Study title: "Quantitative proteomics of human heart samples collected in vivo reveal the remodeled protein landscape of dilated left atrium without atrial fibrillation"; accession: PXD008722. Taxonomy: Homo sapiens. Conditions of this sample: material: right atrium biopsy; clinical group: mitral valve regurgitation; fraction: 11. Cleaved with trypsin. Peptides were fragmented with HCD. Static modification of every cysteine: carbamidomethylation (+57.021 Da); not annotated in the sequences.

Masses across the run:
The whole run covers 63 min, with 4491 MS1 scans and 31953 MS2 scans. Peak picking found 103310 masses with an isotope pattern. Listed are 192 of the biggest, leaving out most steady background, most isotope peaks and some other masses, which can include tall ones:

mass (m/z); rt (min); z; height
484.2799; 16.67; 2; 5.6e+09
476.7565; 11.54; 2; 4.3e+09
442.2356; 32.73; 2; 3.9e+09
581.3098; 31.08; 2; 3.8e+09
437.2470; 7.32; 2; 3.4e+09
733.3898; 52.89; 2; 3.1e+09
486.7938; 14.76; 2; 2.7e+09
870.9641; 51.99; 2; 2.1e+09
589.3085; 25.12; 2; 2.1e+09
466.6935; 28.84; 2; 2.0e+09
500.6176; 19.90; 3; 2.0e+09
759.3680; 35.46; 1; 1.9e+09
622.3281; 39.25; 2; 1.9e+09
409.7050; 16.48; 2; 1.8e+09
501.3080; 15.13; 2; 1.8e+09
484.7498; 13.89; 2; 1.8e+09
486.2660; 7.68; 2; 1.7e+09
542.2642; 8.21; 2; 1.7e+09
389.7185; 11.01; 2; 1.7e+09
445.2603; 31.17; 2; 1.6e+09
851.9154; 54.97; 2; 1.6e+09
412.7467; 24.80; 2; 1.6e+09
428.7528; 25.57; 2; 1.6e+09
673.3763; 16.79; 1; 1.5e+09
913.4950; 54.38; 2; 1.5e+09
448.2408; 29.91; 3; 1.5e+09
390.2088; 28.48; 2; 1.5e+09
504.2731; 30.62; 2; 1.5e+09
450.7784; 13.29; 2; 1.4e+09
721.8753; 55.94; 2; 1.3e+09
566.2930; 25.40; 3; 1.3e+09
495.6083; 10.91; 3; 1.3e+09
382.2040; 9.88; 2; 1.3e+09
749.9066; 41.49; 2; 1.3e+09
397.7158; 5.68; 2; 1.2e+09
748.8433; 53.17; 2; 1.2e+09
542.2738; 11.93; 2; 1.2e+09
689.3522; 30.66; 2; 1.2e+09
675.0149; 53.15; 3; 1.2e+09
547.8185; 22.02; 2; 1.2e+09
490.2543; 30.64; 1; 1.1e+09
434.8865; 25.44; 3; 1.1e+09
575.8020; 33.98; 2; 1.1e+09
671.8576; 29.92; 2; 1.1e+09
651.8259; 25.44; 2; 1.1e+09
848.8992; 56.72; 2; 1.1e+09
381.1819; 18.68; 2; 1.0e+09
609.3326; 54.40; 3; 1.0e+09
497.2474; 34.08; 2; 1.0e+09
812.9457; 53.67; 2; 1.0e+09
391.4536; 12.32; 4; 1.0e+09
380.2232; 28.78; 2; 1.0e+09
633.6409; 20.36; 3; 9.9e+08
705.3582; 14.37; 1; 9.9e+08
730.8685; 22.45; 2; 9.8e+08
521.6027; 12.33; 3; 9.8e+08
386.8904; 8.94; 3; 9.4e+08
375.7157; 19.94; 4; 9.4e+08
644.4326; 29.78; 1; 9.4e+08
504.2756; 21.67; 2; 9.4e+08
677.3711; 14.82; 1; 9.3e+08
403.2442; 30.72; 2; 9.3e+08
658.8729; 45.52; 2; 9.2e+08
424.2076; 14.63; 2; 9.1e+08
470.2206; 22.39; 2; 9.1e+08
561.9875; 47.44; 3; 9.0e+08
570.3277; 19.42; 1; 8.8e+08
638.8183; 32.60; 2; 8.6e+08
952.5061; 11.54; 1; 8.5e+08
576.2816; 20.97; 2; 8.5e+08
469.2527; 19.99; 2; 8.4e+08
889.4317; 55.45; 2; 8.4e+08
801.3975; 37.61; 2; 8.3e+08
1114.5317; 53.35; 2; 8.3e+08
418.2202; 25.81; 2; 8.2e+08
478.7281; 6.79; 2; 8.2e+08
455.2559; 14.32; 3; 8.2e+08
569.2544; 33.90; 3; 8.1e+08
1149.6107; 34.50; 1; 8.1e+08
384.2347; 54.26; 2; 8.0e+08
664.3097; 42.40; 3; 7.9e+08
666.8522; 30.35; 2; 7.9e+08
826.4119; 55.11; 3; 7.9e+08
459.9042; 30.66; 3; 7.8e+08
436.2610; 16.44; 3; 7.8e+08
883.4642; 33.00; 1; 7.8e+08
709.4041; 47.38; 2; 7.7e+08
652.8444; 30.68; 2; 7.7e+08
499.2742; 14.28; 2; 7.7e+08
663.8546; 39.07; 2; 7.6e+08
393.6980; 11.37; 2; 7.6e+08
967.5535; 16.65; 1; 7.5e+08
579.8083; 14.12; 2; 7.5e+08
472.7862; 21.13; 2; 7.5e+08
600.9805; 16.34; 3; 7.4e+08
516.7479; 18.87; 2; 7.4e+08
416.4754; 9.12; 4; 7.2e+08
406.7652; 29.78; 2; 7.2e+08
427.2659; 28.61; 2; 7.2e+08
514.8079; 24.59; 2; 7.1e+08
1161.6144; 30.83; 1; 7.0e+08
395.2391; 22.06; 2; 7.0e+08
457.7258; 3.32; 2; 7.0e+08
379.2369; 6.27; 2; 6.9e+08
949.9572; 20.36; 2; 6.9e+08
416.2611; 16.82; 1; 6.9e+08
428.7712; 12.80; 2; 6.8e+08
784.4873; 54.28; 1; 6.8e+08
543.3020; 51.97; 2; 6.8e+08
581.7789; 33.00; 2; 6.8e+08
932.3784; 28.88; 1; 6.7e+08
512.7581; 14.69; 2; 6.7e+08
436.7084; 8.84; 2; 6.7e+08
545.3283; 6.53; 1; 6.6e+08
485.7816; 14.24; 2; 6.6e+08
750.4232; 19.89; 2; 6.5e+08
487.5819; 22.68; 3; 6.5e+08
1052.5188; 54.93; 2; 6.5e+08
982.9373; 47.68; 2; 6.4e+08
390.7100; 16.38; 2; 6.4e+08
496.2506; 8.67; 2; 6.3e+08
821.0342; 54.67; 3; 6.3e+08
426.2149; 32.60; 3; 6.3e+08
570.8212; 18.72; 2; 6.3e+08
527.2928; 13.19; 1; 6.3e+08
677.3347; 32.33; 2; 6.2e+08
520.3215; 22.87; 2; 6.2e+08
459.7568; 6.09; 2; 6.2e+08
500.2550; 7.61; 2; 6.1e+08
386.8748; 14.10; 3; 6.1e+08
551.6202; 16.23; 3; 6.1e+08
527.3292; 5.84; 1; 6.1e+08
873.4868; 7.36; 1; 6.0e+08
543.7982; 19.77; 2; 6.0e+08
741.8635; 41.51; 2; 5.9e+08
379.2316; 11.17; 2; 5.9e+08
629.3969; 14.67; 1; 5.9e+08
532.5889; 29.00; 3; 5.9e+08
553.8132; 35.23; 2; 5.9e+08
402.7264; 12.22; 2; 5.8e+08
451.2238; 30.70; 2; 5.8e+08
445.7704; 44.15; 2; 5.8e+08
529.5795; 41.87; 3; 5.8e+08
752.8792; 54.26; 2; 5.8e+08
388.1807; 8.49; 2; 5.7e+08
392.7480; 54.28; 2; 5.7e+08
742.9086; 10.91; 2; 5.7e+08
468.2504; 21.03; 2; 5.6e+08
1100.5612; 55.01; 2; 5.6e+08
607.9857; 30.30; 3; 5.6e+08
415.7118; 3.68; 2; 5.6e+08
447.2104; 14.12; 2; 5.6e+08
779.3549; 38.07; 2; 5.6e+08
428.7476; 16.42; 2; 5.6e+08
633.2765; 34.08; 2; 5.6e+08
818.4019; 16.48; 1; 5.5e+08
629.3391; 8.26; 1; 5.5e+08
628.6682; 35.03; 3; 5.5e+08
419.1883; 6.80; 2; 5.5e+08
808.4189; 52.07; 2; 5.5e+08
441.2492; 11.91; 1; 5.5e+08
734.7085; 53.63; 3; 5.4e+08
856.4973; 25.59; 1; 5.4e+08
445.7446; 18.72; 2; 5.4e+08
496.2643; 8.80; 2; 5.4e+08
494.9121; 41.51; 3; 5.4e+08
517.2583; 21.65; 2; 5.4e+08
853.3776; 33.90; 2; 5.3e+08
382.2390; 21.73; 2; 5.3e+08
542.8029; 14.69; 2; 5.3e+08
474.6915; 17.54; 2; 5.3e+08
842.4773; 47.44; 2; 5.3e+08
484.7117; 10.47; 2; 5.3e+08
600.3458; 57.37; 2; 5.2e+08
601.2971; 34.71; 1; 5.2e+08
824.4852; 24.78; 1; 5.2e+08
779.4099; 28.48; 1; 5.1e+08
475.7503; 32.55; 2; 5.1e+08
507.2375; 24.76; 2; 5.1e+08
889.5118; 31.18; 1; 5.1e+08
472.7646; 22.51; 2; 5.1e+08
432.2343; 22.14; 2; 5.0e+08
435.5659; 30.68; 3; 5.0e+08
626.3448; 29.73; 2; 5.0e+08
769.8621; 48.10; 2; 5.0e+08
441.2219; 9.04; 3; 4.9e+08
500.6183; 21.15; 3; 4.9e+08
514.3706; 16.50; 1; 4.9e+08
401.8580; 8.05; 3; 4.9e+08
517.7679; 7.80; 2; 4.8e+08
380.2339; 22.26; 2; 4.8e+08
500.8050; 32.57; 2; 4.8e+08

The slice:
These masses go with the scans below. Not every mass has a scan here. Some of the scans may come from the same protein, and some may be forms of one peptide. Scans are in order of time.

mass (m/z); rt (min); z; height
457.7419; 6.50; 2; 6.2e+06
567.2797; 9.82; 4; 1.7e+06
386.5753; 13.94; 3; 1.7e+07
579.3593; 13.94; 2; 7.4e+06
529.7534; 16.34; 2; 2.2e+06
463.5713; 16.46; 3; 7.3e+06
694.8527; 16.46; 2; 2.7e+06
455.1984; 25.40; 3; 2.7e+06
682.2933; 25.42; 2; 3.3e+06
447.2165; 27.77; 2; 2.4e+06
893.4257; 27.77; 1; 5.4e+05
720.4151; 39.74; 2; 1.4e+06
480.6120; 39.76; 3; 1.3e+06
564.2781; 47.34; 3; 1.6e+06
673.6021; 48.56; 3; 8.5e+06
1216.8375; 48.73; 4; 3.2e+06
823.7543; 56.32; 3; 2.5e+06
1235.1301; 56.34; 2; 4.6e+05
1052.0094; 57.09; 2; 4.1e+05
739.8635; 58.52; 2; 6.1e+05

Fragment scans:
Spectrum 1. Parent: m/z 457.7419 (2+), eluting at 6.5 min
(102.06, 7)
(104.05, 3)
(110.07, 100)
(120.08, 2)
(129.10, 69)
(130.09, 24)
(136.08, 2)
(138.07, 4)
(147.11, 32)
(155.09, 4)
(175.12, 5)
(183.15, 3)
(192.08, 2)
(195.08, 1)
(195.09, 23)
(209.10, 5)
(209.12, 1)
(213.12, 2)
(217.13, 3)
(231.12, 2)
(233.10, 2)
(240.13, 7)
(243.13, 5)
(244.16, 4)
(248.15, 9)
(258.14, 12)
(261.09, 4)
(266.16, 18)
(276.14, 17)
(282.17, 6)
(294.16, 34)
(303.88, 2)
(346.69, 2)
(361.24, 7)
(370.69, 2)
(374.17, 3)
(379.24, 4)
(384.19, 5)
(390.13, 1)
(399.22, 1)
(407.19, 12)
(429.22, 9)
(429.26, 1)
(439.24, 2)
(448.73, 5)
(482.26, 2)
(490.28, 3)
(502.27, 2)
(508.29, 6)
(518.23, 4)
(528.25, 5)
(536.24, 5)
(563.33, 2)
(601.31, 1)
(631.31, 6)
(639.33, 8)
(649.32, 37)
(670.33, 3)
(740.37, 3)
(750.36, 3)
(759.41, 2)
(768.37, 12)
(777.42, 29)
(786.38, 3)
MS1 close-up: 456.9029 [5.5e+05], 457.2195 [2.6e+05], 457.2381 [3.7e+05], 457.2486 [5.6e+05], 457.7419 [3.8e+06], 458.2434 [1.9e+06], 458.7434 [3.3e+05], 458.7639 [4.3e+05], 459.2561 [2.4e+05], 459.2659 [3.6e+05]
Peak annotations: y1 +K = 147.11, y3 +ME = 407.19, y4 +E = 536.24, y5 +L = 649.32, y6 +K = 777.42, b2 +HK = 266.16, b3 +L = 379.24, b4 +E = 508.29, b5 +M = 639.33, b6 +E = 768.37, y1-H2O = 129.10, y1-NH3 = 130.09, y2-H2O = 258.14, y4-H2O = 518.23, y5-H2O = 631.31, y6-H2O = 759.41, b2-H2O = 248.15, b3-H2O = 361.24, b4-H2O = 490.28, b6-H2O = 750.36, a6 = 740.37, prec-H2O²⁺ = 448.73, int. EM-CO = 233.10, int. LE = 243.13, int. EM = 261.09, int. LEM = 374.17, int. EME = 390.13, int. KLEM = 502.27, imm(E) = 102.06, imm(M) = 104.05, imm(H) = 110.07
Suggested sequence: HKLEMEK (99%)
From: Nexilin (NEXN, Q0ZGT2)

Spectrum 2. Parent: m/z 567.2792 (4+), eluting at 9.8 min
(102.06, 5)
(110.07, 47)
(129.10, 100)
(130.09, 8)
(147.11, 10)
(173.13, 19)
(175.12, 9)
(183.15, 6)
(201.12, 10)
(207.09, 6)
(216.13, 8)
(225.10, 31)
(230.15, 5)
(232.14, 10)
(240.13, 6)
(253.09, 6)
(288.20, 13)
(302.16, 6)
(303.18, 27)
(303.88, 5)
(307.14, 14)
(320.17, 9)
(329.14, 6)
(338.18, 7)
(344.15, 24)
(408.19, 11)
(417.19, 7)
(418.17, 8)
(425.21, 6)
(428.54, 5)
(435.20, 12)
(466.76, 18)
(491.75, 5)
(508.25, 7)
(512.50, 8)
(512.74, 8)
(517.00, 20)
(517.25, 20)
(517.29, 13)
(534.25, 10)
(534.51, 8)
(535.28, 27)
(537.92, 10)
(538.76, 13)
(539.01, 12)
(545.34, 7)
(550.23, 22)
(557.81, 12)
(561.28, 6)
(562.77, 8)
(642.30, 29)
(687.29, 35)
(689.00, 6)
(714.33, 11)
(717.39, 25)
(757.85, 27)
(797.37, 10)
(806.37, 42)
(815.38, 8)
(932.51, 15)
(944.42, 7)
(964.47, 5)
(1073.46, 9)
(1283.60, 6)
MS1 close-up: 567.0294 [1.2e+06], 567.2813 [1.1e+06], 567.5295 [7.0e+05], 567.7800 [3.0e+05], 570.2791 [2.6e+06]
Peak annotations: y1 +K = 147.11, y2 +C = 307.14, y3 +Q = 435.20, y4 +D = 550.23, y5 +H = 687.29, y5²⁺ = 344.15, y6 +K = 815.38, y6²⁺ = 408.19, y7 +E = 944.42, y8 +E = 1073.46, y10 +PL = 1283.60, y10²⁺ = 642.30, y10³⁺ = 428.54, y12²⁺ +GS = 714.33, y13²⁺ +S = 757.85, y14²⁺ +P = 806.37, y14³⁺ = 537.92, y17²⁺ +STK = 964.47, y18³⁺ +H = 689.00, y18⁴⁺ = 517.00, y19⁴⁺ +S = 538.76, b2 +LS = 201.12, b3 +H = 338.18, b4 +S = 425.21, b10²⁺ = 491.75, y1-H2O = 129.10, y1-NH3 = 130.09, y3-H2O = 417.19, y3-NH3 = 418.17, y6-H2O = 797.37, b3-H2O = 320.17, b5-H2O = 508.25, a2 = 173.13, prec-NH3⁴⁺ = 562.77, int. SH-H2O = 207.09, int. SH = 225.10, int. TK = 230.15, int. HD = 253.09, int. PSGS = 329.14, imm(E) = 102.06, imm(H) = 110.07, y18⁴⁺ M+1 = 517.25, y19⁴⁺ M+1 = 539.01
Suggested sequence: LSHSTKPSGSPLEEKHDQCK with an M+1 precursor (99%)
From: Matrilin-2 (MATN2, O00339)

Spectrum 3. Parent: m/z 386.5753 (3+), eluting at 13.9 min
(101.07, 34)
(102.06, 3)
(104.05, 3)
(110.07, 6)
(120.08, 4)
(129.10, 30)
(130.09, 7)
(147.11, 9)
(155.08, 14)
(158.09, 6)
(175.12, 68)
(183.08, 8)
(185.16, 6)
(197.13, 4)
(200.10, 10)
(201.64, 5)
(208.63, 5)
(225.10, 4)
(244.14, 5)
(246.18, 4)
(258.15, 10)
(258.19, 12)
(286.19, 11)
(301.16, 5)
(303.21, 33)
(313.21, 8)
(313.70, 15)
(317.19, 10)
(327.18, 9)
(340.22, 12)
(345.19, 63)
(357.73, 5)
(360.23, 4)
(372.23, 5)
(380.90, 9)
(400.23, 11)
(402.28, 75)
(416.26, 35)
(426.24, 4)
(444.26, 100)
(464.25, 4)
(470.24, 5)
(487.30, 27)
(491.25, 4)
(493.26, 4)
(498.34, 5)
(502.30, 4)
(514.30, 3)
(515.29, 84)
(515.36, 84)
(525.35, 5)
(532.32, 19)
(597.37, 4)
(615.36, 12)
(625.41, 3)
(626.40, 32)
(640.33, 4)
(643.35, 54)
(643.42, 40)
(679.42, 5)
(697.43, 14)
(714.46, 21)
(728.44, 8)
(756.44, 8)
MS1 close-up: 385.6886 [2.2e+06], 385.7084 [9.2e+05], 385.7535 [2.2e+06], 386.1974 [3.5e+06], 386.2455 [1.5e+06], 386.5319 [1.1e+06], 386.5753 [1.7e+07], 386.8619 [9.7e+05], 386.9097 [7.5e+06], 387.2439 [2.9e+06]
Peak annotations: y1 +R = 175.12, y2 +K = 303.21, y3 +V = 402.28, y3²⁺ = 201.64, y4 +L = 515.36, y4²⁺ = 258.19, y5 +Q = 643.42, y6 +A = 714.46, y6²⁺ = 357.73, b2 +RS = 244.14, b3 +T = 345.19, b4 +V = 444.26, b5 +A = 515.29, b5²⁺ = 258.15, b6 +Q = 643.35, b7 +L = 756.44, y1-NH3 = 158.09, y2-NH3 = 286.19, y4-NH3 = 498.34, y5-NH3 = 626.40, y5-NH3²⁺ = 313.70, y6-NH3 = 697.43, b3-H2O = 327.18, b4-H2O = 426.24, a3 = 317.19, a4 = 416.26, a5 = 487.30, a6 = 615.36, a7 = 728.44, prec-NH3³⁺ = 380.90, int. AQ = 200.10, imm(Q) = 101.07
Suggested sequence: RSTVAQLVKR (99%)
From: ATP synthase F(1) complex subunit alpha, mitochondrial (ATP5F1A, P25705)

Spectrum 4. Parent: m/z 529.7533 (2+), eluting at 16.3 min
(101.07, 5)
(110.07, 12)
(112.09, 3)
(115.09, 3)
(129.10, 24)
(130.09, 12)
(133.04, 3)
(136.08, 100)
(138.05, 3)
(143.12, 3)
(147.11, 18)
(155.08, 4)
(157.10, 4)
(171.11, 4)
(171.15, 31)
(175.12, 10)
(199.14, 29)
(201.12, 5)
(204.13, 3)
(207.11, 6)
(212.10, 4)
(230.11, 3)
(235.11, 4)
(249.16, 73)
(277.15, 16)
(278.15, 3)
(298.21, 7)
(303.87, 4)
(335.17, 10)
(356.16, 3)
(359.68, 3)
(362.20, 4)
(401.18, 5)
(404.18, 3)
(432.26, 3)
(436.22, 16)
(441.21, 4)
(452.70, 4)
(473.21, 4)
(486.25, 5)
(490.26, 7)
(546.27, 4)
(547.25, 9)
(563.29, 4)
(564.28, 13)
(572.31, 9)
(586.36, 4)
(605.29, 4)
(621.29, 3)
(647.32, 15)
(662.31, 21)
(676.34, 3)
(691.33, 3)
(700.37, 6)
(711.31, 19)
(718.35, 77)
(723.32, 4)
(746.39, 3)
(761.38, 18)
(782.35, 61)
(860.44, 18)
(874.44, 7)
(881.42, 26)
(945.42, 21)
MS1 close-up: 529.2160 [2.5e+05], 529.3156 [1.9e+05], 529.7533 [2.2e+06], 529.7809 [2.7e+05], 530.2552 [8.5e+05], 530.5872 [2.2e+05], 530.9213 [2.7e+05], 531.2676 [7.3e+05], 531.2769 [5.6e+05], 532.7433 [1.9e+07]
Peak annotations: y1 +K = 147.11, y2 +M = 278.15, y3 +G = 335.17, y4 +T = 436.22, y5 +Q = 564.28, y6 +M[+15.9949] = 711.31, y6²⁺ = 356.16, y7 +A = 782.35, y8 +Y = 945.42, y8²⁺ = 473.21, b2 +LY = 277.15, y1-H2O = 129.10, y1-NH3 = 130.09, y5-H2O = 546.27, y5-NH3 = 547.25, y6-CH4SO = 647.32, y7-CH4SO = 718.35, y8-CH4SO = 881.42, y8-CH4SO²⁺ = 441.21, a2 = 249.16, int. YA-CO = 207.11, int. QT-H2O = 212.10, int. QT = 230.11, int. YA = 235.11, imm(Q) = 101.07, imm(Y) = 136.08
Suggested sequence: LYAM[+15.9949]QTGMK (99%)
From: Vacuolar protein sorting-associated protein VTA1 homolog (VTA1, Q9NP79)
Probably mixed in: VVVVGDQSAGK/2 at m/z 529.79, with b2 = 199.14, y2 = 204.13, b3 = 298.21, y4 = 362.20, y5 = 490.26, y6 = 605.29, y7 = 662.31, y8 = 761.38, y9 = 860.44

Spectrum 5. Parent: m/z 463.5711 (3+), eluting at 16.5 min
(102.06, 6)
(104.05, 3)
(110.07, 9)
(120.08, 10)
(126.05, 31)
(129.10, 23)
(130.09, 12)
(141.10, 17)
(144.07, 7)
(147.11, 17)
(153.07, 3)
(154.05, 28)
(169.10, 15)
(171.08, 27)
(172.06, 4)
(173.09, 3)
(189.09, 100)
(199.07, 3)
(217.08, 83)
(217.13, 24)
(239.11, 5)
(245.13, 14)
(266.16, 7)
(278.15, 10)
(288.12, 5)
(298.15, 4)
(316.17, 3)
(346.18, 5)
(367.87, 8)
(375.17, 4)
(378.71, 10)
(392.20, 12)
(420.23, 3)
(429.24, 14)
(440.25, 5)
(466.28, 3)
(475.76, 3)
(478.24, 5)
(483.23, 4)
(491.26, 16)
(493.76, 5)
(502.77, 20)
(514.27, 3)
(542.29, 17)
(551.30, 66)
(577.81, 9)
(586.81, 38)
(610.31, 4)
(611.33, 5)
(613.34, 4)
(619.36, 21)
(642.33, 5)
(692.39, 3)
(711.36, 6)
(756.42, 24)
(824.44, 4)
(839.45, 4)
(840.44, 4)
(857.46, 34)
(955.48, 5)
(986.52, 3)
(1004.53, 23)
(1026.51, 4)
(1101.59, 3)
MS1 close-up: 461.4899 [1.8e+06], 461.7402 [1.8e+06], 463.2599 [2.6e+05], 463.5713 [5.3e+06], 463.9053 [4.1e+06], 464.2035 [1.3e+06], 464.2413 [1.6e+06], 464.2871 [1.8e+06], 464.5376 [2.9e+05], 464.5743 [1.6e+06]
Peak annotations: y1 +K = 147.11, y2 +M = 278.15, y3 +N = 392.20, y4 +V = 491.26, y5 +K = 619.36, y6 +H = 756.42, y6²⁺ = 378.71, y7 +T = 857.46, y7²⁺ = 429.24, y8 +F = 1004.53, y8²⁺ = 502.77, y9 +P = 1101.59, y9²⁺ = 551.30, y9³⁺ = 367.87, y10²⁺ +A = 586.81, b2 +SE = 217.08, b3 +A = 288.12, y1-H2O = 129.10, y1-NH3 = 130.09, y3-NH3 = 375.17, y7-H2O = 839.45, y7-NH3 = 840.44, y7-H2O²⁺ = 420.23, y8-H2O = 986.52, y8-H2O²⁺ = 493.76, y9-H2O²⁺ = 542.29, y10-H2O²⁺ = 577.81, y11-H2O²⁺ = 642.33, b2-H2O = 199.07, a2 = 189.09, int. AP-CO = 141.10, int. AP = 169.10, int. PF-CO = 217.13, int. TH = 239.11, int. PF = 245.13, int. HK = 266.16, int. APF = 316.17, int. PFT = 346.18, int. THKV = 466.28, int. PFTH = 483.23, int. FTHK = 514.27, int. PFTHK = 611.33, imm(E) = 102.06, imm(M) = 104.05, imm(H) = 110.07, imm(F) = 120.08
Suggested sequence: SEAPFTHKVNMK (99%)
From: Nexilin (NEXN, Q0ZGT2)

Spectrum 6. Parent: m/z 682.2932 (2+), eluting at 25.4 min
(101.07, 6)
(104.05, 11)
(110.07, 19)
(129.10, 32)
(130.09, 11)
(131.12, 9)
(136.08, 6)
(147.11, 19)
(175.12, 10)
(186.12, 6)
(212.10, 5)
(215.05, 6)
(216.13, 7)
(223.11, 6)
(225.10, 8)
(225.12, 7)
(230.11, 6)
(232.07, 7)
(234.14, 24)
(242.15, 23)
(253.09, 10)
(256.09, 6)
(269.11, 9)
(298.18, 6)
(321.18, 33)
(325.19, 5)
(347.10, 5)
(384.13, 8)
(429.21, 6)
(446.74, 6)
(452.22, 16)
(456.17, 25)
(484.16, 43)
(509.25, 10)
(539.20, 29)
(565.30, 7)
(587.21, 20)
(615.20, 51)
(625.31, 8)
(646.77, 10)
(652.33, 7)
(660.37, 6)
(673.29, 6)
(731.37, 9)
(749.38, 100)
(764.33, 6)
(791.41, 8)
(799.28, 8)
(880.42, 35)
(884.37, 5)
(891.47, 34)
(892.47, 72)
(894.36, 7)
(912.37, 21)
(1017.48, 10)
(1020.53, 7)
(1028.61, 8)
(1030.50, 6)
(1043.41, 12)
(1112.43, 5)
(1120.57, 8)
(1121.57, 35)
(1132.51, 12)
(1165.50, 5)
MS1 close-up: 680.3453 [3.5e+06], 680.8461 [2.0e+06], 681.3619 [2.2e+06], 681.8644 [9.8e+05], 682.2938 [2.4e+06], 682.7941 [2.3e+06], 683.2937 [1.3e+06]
Peak annotations: y1 +K = 147.11, y2 +S = 234.14, y3 +S = 321.18, y4 +M = 452.22, y5 +L = 565.30, y6 +S = 652.33, y7 +P = 749.38, y8 +M = 880.42, y9 +H = 1017.48, y9²⁺ = 509.25, y10 +D = 1132.51, y11²⁺ +C = 646.77, b2 +AC = 232.07, b3 +D = 347.10, b4 +H = 484.16, b5 +M = 615.20, b7 +PS = 799.28, b8 +L = 912.37, b9 +M = 1043.41, y1-H2O = 129.10, y1-NH3 = 130.09, y2-H2O = 216.13, y7-H2O = 731.37, b8-H2O = 894.36, b10-H2O = 1112.43, a4 = 456.17, a5 = 587.21, a8 = 884.37, prec-H2O²⁺ = 673.29, int. DH-CO = 225.10, int. DH = 253.09, int. HM = 269.11, int. PSL = 298.18, int. DHM = 384.13, int. MPSL = 429.21, imm(M) = 104.05, imm(H) = 110.07
Suggested sequence: ACDHMPSLMSSK (99%)
From: Plasmalemma vesicle-associated protein (PLVAP, Q9BX97)

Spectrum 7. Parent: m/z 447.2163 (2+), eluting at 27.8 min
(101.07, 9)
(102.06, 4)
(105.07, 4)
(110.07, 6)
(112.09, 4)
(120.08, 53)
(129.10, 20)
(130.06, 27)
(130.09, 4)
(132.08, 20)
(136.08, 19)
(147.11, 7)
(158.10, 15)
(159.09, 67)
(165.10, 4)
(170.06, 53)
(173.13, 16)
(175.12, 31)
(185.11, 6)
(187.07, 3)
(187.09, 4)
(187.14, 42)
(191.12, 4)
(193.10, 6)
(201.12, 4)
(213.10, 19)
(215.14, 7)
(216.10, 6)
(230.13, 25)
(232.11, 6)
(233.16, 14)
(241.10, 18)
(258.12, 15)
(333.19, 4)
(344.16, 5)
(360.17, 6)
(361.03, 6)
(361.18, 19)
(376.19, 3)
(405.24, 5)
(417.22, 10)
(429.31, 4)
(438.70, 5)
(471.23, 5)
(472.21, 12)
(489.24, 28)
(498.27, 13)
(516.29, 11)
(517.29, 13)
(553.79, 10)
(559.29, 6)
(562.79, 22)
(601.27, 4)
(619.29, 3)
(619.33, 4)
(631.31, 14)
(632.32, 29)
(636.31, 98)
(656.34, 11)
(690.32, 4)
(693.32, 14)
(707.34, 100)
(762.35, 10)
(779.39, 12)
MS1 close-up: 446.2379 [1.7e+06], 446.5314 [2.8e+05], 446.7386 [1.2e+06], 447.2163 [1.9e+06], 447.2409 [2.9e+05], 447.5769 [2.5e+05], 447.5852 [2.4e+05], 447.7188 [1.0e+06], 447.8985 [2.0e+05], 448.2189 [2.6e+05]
Peak annotations: y1 +R = 175.12, y3 +GE = 361.18, y4 +Q = 489.24, y5 +F = 636.31, y6 +A = 707.34, b2 +WA = 258.12, y3-NH3 = 344.16, y4-H2O = 471.23, y4-NH3 = 472.21, y5-NH3 = 619.29, y6-NH3 = 690.32, a2 = 230.13, prec-NH3²⁺ = 438.70, int. GE = 187.07, imm(Q) = 101.07, imm(E) = 102.06, imm(R-NH3) = 112.09, imm(F) = 120.08, imm(W) = 159.09
Suggested sequence: WAFQGER (99%)
From: Mevalonate kinase (MVK, Q03426)

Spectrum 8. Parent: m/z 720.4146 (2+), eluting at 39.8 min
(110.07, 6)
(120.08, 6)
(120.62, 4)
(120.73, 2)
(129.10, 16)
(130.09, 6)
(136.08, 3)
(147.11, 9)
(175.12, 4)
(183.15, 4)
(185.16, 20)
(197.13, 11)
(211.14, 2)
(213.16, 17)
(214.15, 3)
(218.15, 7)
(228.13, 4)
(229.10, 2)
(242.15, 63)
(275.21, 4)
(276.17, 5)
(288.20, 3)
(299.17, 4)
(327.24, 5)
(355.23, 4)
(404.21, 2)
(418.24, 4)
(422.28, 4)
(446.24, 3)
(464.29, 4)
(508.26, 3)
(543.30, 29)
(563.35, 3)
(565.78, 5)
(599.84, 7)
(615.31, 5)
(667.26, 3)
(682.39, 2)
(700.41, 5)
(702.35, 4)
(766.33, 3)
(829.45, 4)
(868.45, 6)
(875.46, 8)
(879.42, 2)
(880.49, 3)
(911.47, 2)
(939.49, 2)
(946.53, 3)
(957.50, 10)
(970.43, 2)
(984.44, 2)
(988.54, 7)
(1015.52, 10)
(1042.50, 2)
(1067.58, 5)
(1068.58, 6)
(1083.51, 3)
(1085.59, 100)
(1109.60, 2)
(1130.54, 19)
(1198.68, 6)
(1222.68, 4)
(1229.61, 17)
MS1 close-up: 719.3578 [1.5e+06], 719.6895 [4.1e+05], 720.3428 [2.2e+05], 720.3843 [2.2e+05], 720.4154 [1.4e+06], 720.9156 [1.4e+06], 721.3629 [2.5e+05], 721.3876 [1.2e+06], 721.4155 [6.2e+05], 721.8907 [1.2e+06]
Peak annotations: y1 +K = 147.11, y2 +A = 218.15, y4 +GE = 404.21, y8 = 875.46, y9 +L = 988.54, y10 +P = 1085.59, y10²⁺ = 543.30, y11 +L = 1198.68, y11²⁺ = 599.84, b3 +GAL = 242.15, b4 +L = 355.23, b12 = 1222.68, y1-H2O = 129.10, y1-NH3 = 130.09, y10-H2O = 1067.58, a3 = 214.15, a4 = 327.24, int. LP-CO = 183.15, int. LP = 211.14, int. PLSIRD = 682.39, y10-H2O M+1 = 1068.58
Suggested sequence: GALLPLSIRDGEAK (99%)
From: Exocyst complex component 2 (EXOC2, Q96KP1)

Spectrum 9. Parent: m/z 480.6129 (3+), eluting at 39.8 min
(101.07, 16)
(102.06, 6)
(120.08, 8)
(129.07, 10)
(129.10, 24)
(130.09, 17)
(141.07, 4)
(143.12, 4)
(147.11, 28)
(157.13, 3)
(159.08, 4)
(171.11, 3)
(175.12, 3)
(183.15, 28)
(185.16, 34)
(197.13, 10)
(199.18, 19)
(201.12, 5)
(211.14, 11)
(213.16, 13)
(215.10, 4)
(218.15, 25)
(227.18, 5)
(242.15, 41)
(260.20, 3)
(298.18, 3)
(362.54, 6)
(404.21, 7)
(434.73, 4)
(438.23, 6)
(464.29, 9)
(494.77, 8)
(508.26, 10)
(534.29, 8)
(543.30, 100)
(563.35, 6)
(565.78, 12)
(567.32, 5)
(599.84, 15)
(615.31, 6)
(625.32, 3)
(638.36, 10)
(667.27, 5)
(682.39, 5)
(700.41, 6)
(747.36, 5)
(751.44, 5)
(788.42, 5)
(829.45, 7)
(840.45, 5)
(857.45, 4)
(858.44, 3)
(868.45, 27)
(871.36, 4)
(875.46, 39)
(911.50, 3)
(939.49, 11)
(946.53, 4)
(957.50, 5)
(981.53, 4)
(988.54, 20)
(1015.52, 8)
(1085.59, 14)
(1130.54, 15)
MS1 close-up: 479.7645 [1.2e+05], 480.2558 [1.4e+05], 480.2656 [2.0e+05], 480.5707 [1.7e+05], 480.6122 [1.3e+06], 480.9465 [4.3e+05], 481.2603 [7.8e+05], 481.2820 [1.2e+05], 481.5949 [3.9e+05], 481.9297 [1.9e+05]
Same neutral mass as scan 8, at another charge and at about the same time. Recurring here: that scan's y1, y2, y4, y8, y9, y10, y10²⁺ and y11²⁺.
Peak annotations: y1 +K = 147.11, y2 +A = 218.15, y4 +GE = 404.21, y7 +IRD = 788.42, y8 +S = 875.46, y8²⁺ = 438.23, y9 +L = 988.54, y9²⁺ = 494.77, y10 +P = 1085.59, y10²⁺ = 543.30, y11²⁺ +L = 599.84, b2 +GA = 129.07, b3 +L = 242.15, y1-H2O = 129.10, y1-NH3 = 130.09, y2-NH3 = 201.12, y8-H2O = 857.45, y8-NH3 = 858.44, y10-H2O²⁺ = 534.29, b13-H2O²⁺ = 638.36, a2 = 101.07, int. LP-CO = 183.15, int. LL-CO = 199.18, int. LP = 211.14, int. LL = 227.18, int. PLS = 298.18, int. PLSIRD = 682.39, imm(E) = 102.06
Suggested sequence: GALLPLSIRDGEAK (99%)
From: Exocyst complex component 2 (EXOC2, Q96KP1)
Probably mixed in: VLVDGEEHVGFLK/3 at m/z 481.26, with b2 = 213.16, y2 = 260.20, y4 = 464.29, y5 = 563.35, y6 = 700.41, y7 = 829.45, y9 = 1015.52, y10 = 1130.54

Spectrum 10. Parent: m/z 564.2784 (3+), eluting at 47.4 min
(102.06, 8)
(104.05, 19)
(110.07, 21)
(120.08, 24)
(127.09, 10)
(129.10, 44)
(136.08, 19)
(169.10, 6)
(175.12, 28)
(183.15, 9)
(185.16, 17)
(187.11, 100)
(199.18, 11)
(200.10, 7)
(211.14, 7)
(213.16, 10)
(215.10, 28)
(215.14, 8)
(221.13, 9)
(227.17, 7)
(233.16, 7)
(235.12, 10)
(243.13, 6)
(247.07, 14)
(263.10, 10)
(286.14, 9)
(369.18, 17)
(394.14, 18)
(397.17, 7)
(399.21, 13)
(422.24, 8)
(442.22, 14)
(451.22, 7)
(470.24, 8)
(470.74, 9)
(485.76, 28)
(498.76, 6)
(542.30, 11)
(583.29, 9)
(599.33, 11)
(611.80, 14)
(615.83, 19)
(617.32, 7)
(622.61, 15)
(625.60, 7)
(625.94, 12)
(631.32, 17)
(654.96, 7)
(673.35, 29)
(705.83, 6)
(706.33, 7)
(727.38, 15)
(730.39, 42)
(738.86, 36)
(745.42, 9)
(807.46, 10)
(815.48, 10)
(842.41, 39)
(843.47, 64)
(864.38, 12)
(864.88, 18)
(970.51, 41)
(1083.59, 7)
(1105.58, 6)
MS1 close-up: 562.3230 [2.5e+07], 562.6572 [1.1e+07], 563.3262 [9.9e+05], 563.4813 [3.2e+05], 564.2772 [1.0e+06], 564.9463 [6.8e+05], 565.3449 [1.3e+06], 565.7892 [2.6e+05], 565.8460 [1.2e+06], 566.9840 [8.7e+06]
Peak annotations: y1 +R = 175.12, y3 +SH = 399.21, y5 +SL = 599.33, y6 +Q = 727.38, y7 +D = 842.41, y8 +K = 970.51, y8²⁺ = 485.76, y9 +I = 1083.59, y9²⁺ = 542.30, y10²⁺ +F = 615.83, y11²⁺ +D = 673.35, y12²⁺ +M = 738.86, b2 +DV = 215.10, a2 = 187.11, int. MD = 247.07, int. DF = 263.10, int. MDF = 394.14, imm(M) = 104.05, imm(H) = 110.07, imm(F) = 120.08
Suggested sequence: DVMDFIKDQSLSHR (99%)
From: Zinc finger ZZ-type and EF-hand domain-containing protein 1 (ZZEF1, O43149)

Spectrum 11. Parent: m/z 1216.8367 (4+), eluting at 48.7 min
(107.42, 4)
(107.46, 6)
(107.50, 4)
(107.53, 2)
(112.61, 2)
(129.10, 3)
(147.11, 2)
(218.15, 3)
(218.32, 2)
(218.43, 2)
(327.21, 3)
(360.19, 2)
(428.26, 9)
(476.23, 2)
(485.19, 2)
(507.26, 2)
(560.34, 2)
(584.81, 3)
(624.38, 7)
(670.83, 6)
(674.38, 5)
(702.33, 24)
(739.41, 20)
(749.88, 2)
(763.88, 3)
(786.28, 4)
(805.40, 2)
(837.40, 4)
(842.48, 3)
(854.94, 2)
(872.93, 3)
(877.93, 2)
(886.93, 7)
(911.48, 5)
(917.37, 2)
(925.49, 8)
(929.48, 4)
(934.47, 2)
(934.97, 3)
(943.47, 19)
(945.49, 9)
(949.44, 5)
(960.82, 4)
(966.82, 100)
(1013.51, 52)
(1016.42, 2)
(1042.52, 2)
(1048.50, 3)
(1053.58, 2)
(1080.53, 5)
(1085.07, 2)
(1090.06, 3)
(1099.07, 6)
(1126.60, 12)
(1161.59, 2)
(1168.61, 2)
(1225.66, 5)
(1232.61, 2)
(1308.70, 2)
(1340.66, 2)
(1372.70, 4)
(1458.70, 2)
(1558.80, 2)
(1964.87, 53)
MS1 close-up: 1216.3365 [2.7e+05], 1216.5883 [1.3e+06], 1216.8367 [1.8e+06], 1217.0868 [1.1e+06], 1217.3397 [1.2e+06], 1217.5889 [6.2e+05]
Peak annotations: nothing assigned
Suggested sequence: no peptide assigned

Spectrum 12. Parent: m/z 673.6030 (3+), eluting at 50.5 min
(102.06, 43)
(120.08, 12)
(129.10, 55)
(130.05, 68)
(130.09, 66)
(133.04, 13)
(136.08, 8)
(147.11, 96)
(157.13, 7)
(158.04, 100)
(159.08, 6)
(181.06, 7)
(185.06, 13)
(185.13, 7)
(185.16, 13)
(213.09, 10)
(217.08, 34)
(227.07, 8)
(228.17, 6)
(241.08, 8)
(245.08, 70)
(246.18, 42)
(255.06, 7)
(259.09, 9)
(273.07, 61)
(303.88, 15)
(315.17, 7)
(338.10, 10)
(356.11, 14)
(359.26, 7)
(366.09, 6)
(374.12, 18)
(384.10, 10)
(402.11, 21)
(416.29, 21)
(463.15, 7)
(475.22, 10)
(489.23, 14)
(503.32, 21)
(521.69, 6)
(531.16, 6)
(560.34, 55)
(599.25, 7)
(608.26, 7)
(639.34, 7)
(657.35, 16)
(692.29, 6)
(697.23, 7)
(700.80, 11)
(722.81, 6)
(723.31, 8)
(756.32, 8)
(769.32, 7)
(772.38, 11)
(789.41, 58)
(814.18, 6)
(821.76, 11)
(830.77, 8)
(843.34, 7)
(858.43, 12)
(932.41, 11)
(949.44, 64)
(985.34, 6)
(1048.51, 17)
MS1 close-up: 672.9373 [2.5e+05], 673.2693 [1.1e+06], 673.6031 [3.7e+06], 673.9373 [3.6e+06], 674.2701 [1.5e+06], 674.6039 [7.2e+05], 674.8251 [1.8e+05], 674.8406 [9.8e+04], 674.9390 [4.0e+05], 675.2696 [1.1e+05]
Peak annotations: nothing assigned
Suggested sequence: none found

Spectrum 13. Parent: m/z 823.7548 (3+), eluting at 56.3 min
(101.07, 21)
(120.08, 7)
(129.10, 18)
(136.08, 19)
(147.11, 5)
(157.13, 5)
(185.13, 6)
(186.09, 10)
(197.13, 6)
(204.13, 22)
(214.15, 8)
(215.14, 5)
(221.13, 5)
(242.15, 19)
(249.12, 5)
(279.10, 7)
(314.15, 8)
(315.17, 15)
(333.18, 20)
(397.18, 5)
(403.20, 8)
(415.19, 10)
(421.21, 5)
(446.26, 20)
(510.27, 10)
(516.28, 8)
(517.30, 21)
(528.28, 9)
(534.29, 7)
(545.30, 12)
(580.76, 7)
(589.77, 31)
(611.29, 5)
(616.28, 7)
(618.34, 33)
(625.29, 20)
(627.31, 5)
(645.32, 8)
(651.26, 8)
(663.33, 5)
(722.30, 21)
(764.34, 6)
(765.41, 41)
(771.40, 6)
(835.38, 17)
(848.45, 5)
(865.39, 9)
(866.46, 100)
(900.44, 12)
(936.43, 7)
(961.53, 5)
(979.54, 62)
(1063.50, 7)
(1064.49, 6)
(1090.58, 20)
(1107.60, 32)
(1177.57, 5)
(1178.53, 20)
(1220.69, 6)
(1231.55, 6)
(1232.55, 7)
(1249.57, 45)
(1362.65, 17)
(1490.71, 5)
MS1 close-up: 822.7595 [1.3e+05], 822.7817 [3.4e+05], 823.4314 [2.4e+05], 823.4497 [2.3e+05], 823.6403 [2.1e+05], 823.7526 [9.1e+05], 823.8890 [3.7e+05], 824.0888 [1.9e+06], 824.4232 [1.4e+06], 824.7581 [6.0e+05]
Peak annotations: y1 +K = 147.11, y2 +G = 204.13, y3 +E = 333.18, y4 +L = 446.26, y5 +A = 517.30, y6 +T = 618.34, y7 +F = 765.41, y8 +T = 866.46, y9 +I = 979.54, y10 +Q = 1107.60, y11 +L = 1220.69, b2 +AN = 186.09, b3 +Q = 314.15, b4 +T = 415.19, b5 +L = 528.28, b7 +KD = 771.40, b8 +E = 900.44, b9 +Y = 1063.50, b10 +D = 1178.53, b10²⁺ = 589.77, b11 +A = 1249.57, b11²⁺ = 625.29, b12 +L = 1362.65, b13 +Q = 1490.71, y1-H2O = 129.10, y3-H2O = 315.17, y8-H2O = 848.45, y9-H2O = 961.53, y10-NH3 = 1090.58, y10-H2O²⁺ = 545.30, b4-H2O = 397.18, b5-H2O = 510.27, b10-H2O²⁺ = 580.76, b11-H2O = 1231.55, b11-NH3 = 1232.55, b11-H2O²⁺ = 616.28, int. AL-CO = 157.13, int. AL = 185.13, int. TL-H2O = 197.13, int. LQ-CO = 214.15, int. TL = 215.14, int. TF-CO = 221.13, int. LQ = 242.15, int. TF = 249.12, int. YD = 279.10, int. TFTA = 421.21, imm(Q) = 101.07, imm(F) = 120.08, imm(Y) = 136.08
Suggested sequence: ANQTLKDEYDALQITFTALEGK (99%)
From: Autophagy-related protein 16-1 (ATG16L1, Q676U5)

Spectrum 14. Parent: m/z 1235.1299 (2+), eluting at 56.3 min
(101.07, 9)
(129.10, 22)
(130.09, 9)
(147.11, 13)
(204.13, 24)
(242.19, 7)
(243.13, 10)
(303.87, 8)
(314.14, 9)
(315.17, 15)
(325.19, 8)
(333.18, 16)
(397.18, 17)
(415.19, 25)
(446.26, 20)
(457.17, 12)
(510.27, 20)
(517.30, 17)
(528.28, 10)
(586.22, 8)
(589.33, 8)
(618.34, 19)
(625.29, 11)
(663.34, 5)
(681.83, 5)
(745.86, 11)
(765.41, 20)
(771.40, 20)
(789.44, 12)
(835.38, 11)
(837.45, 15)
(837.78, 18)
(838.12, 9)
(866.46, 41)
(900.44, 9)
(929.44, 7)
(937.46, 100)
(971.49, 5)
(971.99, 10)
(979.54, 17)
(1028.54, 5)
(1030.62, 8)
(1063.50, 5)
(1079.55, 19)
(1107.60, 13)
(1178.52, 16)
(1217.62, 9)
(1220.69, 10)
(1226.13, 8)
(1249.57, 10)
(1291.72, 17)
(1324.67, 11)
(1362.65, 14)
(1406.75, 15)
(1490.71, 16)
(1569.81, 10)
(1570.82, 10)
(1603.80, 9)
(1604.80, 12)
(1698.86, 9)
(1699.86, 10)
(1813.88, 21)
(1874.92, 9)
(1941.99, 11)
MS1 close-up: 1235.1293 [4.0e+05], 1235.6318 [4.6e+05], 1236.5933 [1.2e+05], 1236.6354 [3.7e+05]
Same neutral mass as scan 13, at another charge and at about the same time. Shared peaks include scan 13's y4, y5, y6, y7, y8, y9, y10 and y11.
Peak annotations: y1 +K = 147.11, y2 +G = 204.13, y3 +E = 333.18, y4 +L = 446.26, y5 +A = 517.30, y6 +T = 618.34, y7 +F = 765.41, y8 +T = 866.46, y9 +I = 979.54, y10 +Q = 1107.60, y11 +L = 1220.69, y12 +A = 1291.72, y13 +D = 1406.75, y14 +Y = 1569.81, y15 +E = 1698.86, y16 +D = 1813.88, y17 +K = 1941.99, y17²⁺ = 971.49, b3 +ANQ = 314.14, b4 +T = 415.19, b5 +L = 528.28, b7 +KD = 771.40, b8 +E = 900.44, b9 +Y = 1063.50, b10 +D = 1178.52, b11 +A = 1249.57, b11²⁺ = 625.29, b12 +L = 1362.65, b12²⁺ = 681.83, b13 +Q = 1490.71, b13²⁺ = 745.86, b14 +I = 1603.80, y1-H2O = 129.10, y1-NH3 = 130.09, y3-H2O = 315.17, b4-H2O = 397.18, b5-H2O = 510.27, prec-H2O²⁺ = 1226.13, int. LK = 242.19, int. LE = 243.13, imm(Q) = 101.07, y17²⁺ M+1 = 971.99, y14 M+1 = 1570.82, b14 M+1 = 1604.80, y15 M+1 = 1699.86
Suggested sequence: ANQTLKDEYDALQITFTALEGK (99%)
From: Autophagy-related protein 16-1 (ATG16L1, Q676U5)

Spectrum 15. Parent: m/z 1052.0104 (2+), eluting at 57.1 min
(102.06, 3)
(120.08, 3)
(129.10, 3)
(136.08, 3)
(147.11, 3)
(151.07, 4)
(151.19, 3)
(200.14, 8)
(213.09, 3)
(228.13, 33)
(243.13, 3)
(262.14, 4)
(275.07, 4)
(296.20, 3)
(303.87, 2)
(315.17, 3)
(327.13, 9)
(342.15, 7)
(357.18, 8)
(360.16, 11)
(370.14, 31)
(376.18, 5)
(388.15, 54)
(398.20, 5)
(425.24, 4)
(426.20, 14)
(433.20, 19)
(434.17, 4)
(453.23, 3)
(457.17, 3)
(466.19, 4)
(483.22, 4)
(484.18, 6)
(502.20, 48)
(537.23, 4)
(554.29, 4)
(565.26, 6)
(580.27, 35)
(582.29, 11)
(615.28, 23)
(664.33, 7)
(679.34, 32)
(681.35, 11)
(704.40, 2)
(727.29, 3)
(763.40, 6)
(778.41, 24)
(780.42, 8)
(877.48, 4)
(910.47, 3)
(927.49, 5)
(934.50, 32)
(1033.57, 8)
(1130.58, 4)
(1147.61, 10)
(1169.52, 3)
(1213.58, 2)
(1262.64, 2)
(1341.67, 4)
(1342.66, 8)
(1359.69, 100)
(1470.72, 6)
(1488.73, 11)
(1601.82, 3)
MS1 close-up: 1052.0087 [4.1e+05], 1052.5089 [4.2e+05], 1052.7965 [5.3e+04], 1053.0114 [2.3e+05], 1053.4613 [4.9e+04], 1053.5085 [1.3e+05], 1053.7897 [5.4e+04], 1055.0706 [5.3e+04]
Peak annotations: nothing assigned
Suggested sequence: unidentified

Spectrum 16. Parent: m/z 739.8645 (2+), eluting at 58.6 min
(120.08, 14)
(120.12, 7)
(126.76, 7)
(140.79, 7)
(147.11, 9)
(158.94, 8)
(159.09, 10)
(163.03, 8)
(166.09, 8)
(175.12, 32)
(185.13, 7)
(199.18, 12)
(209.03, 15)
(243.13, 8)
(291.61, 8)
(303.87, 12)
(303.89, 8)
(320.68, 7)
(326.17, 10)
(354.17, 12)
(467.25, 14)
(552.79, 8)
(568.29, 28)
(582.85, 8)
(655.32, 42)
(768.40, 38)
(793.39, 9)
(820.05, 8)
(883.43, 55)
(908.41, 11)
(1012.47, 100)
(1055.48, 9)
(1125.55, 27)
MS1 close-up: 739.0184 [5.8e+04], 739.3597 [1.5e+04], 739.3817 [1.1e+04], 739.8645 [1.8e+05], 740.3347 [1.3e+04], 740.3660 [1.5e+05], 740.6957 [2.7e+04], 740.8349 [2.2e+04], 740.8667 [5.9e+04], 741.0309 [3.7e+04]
Peak annotations: y1 +R = 175.12, y4 +YMV = 568.29, y5 +S = 655.32, y6 +L = 768.40, y7 +D = 883.43, y8 +E = 1012.47, y9 +I = 1125.55, b3 +[-17.0265]-QEI = 354.17, b4 +I = 467.25, a3 = 326.17, int. EI = 243.13
Suggested sequence: [-17.0265]-QEIIEDLSYMVR (99%)
From: Protein argonaute-1 (AGO1, Q9UL18)

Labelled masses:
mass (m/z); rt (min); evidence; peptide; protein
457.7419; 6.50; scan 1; HKLEMEK; NEXN
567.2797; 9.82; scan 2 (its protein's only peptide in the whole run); LSHSTKPSGSPLEEKHDQCK with an M+1 precursor; MATN2 (rests on one peptide)
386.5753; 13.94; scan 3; RSTVAQLVKR; ATP5F1A
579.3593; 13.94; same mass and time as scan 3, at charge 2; RSTVAQLVKR; ATP5F1A
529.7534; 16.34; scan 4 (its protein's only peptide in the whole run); LYAM[+15.9949]QTGMK; VTA1 (rests on one peptide)
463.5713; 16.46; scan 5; SEAPFTHKVNMK; NEXN
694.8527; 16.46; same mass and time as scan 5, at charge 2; SEAPFTHKVNMK; NEXN
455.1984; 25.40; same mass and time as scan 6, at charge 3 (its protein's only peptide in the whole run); ACDHMPSLMSSK; PLVAP (rests on one peptide)
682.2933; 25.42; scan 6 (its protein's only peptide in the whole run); ACDHMPSLMSSK; PLVAP (rests on one peptide)
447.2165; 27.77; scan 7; WAFQGER; MVK
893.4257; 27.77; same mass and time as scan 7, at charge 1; WAFQGER; MVK
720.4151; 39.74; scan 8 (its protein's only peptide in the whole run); GALLPLSIRDGEAK; EXOC2 (rests on one peptide)
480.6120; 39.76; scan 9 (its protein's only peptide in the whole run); GALLPLSIRDGEAK; EXOC2 (rests on one peptide)
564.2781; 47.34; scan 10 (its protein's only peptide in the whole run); DVMDFIKDQSLSHR; ZZEF1 (rests on one peptide)
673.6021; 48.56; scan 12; unknown; -
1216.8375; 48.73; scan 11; unknown; -
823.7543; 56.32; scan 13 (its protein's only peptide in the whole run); ANQTLKDEYDALQITFTALEGK; ATG16L1 (rests on one peptide)
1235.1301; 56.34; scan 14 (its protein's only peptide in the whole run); ANQTLKDEYDALQITFTALEGK; ATG16L1 (rests on one peptide)
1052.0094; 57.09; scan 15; unknown; -
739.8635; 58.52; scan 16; [-17.0265]-QEIIEDLSYMVR; AGO1

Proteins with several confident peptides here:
- Scans 1 and 5: 2 peptides of Nexilin (NEXN, Q0ZGT2). These scans cover residues 399-405 and 503-514 of its 675 residues.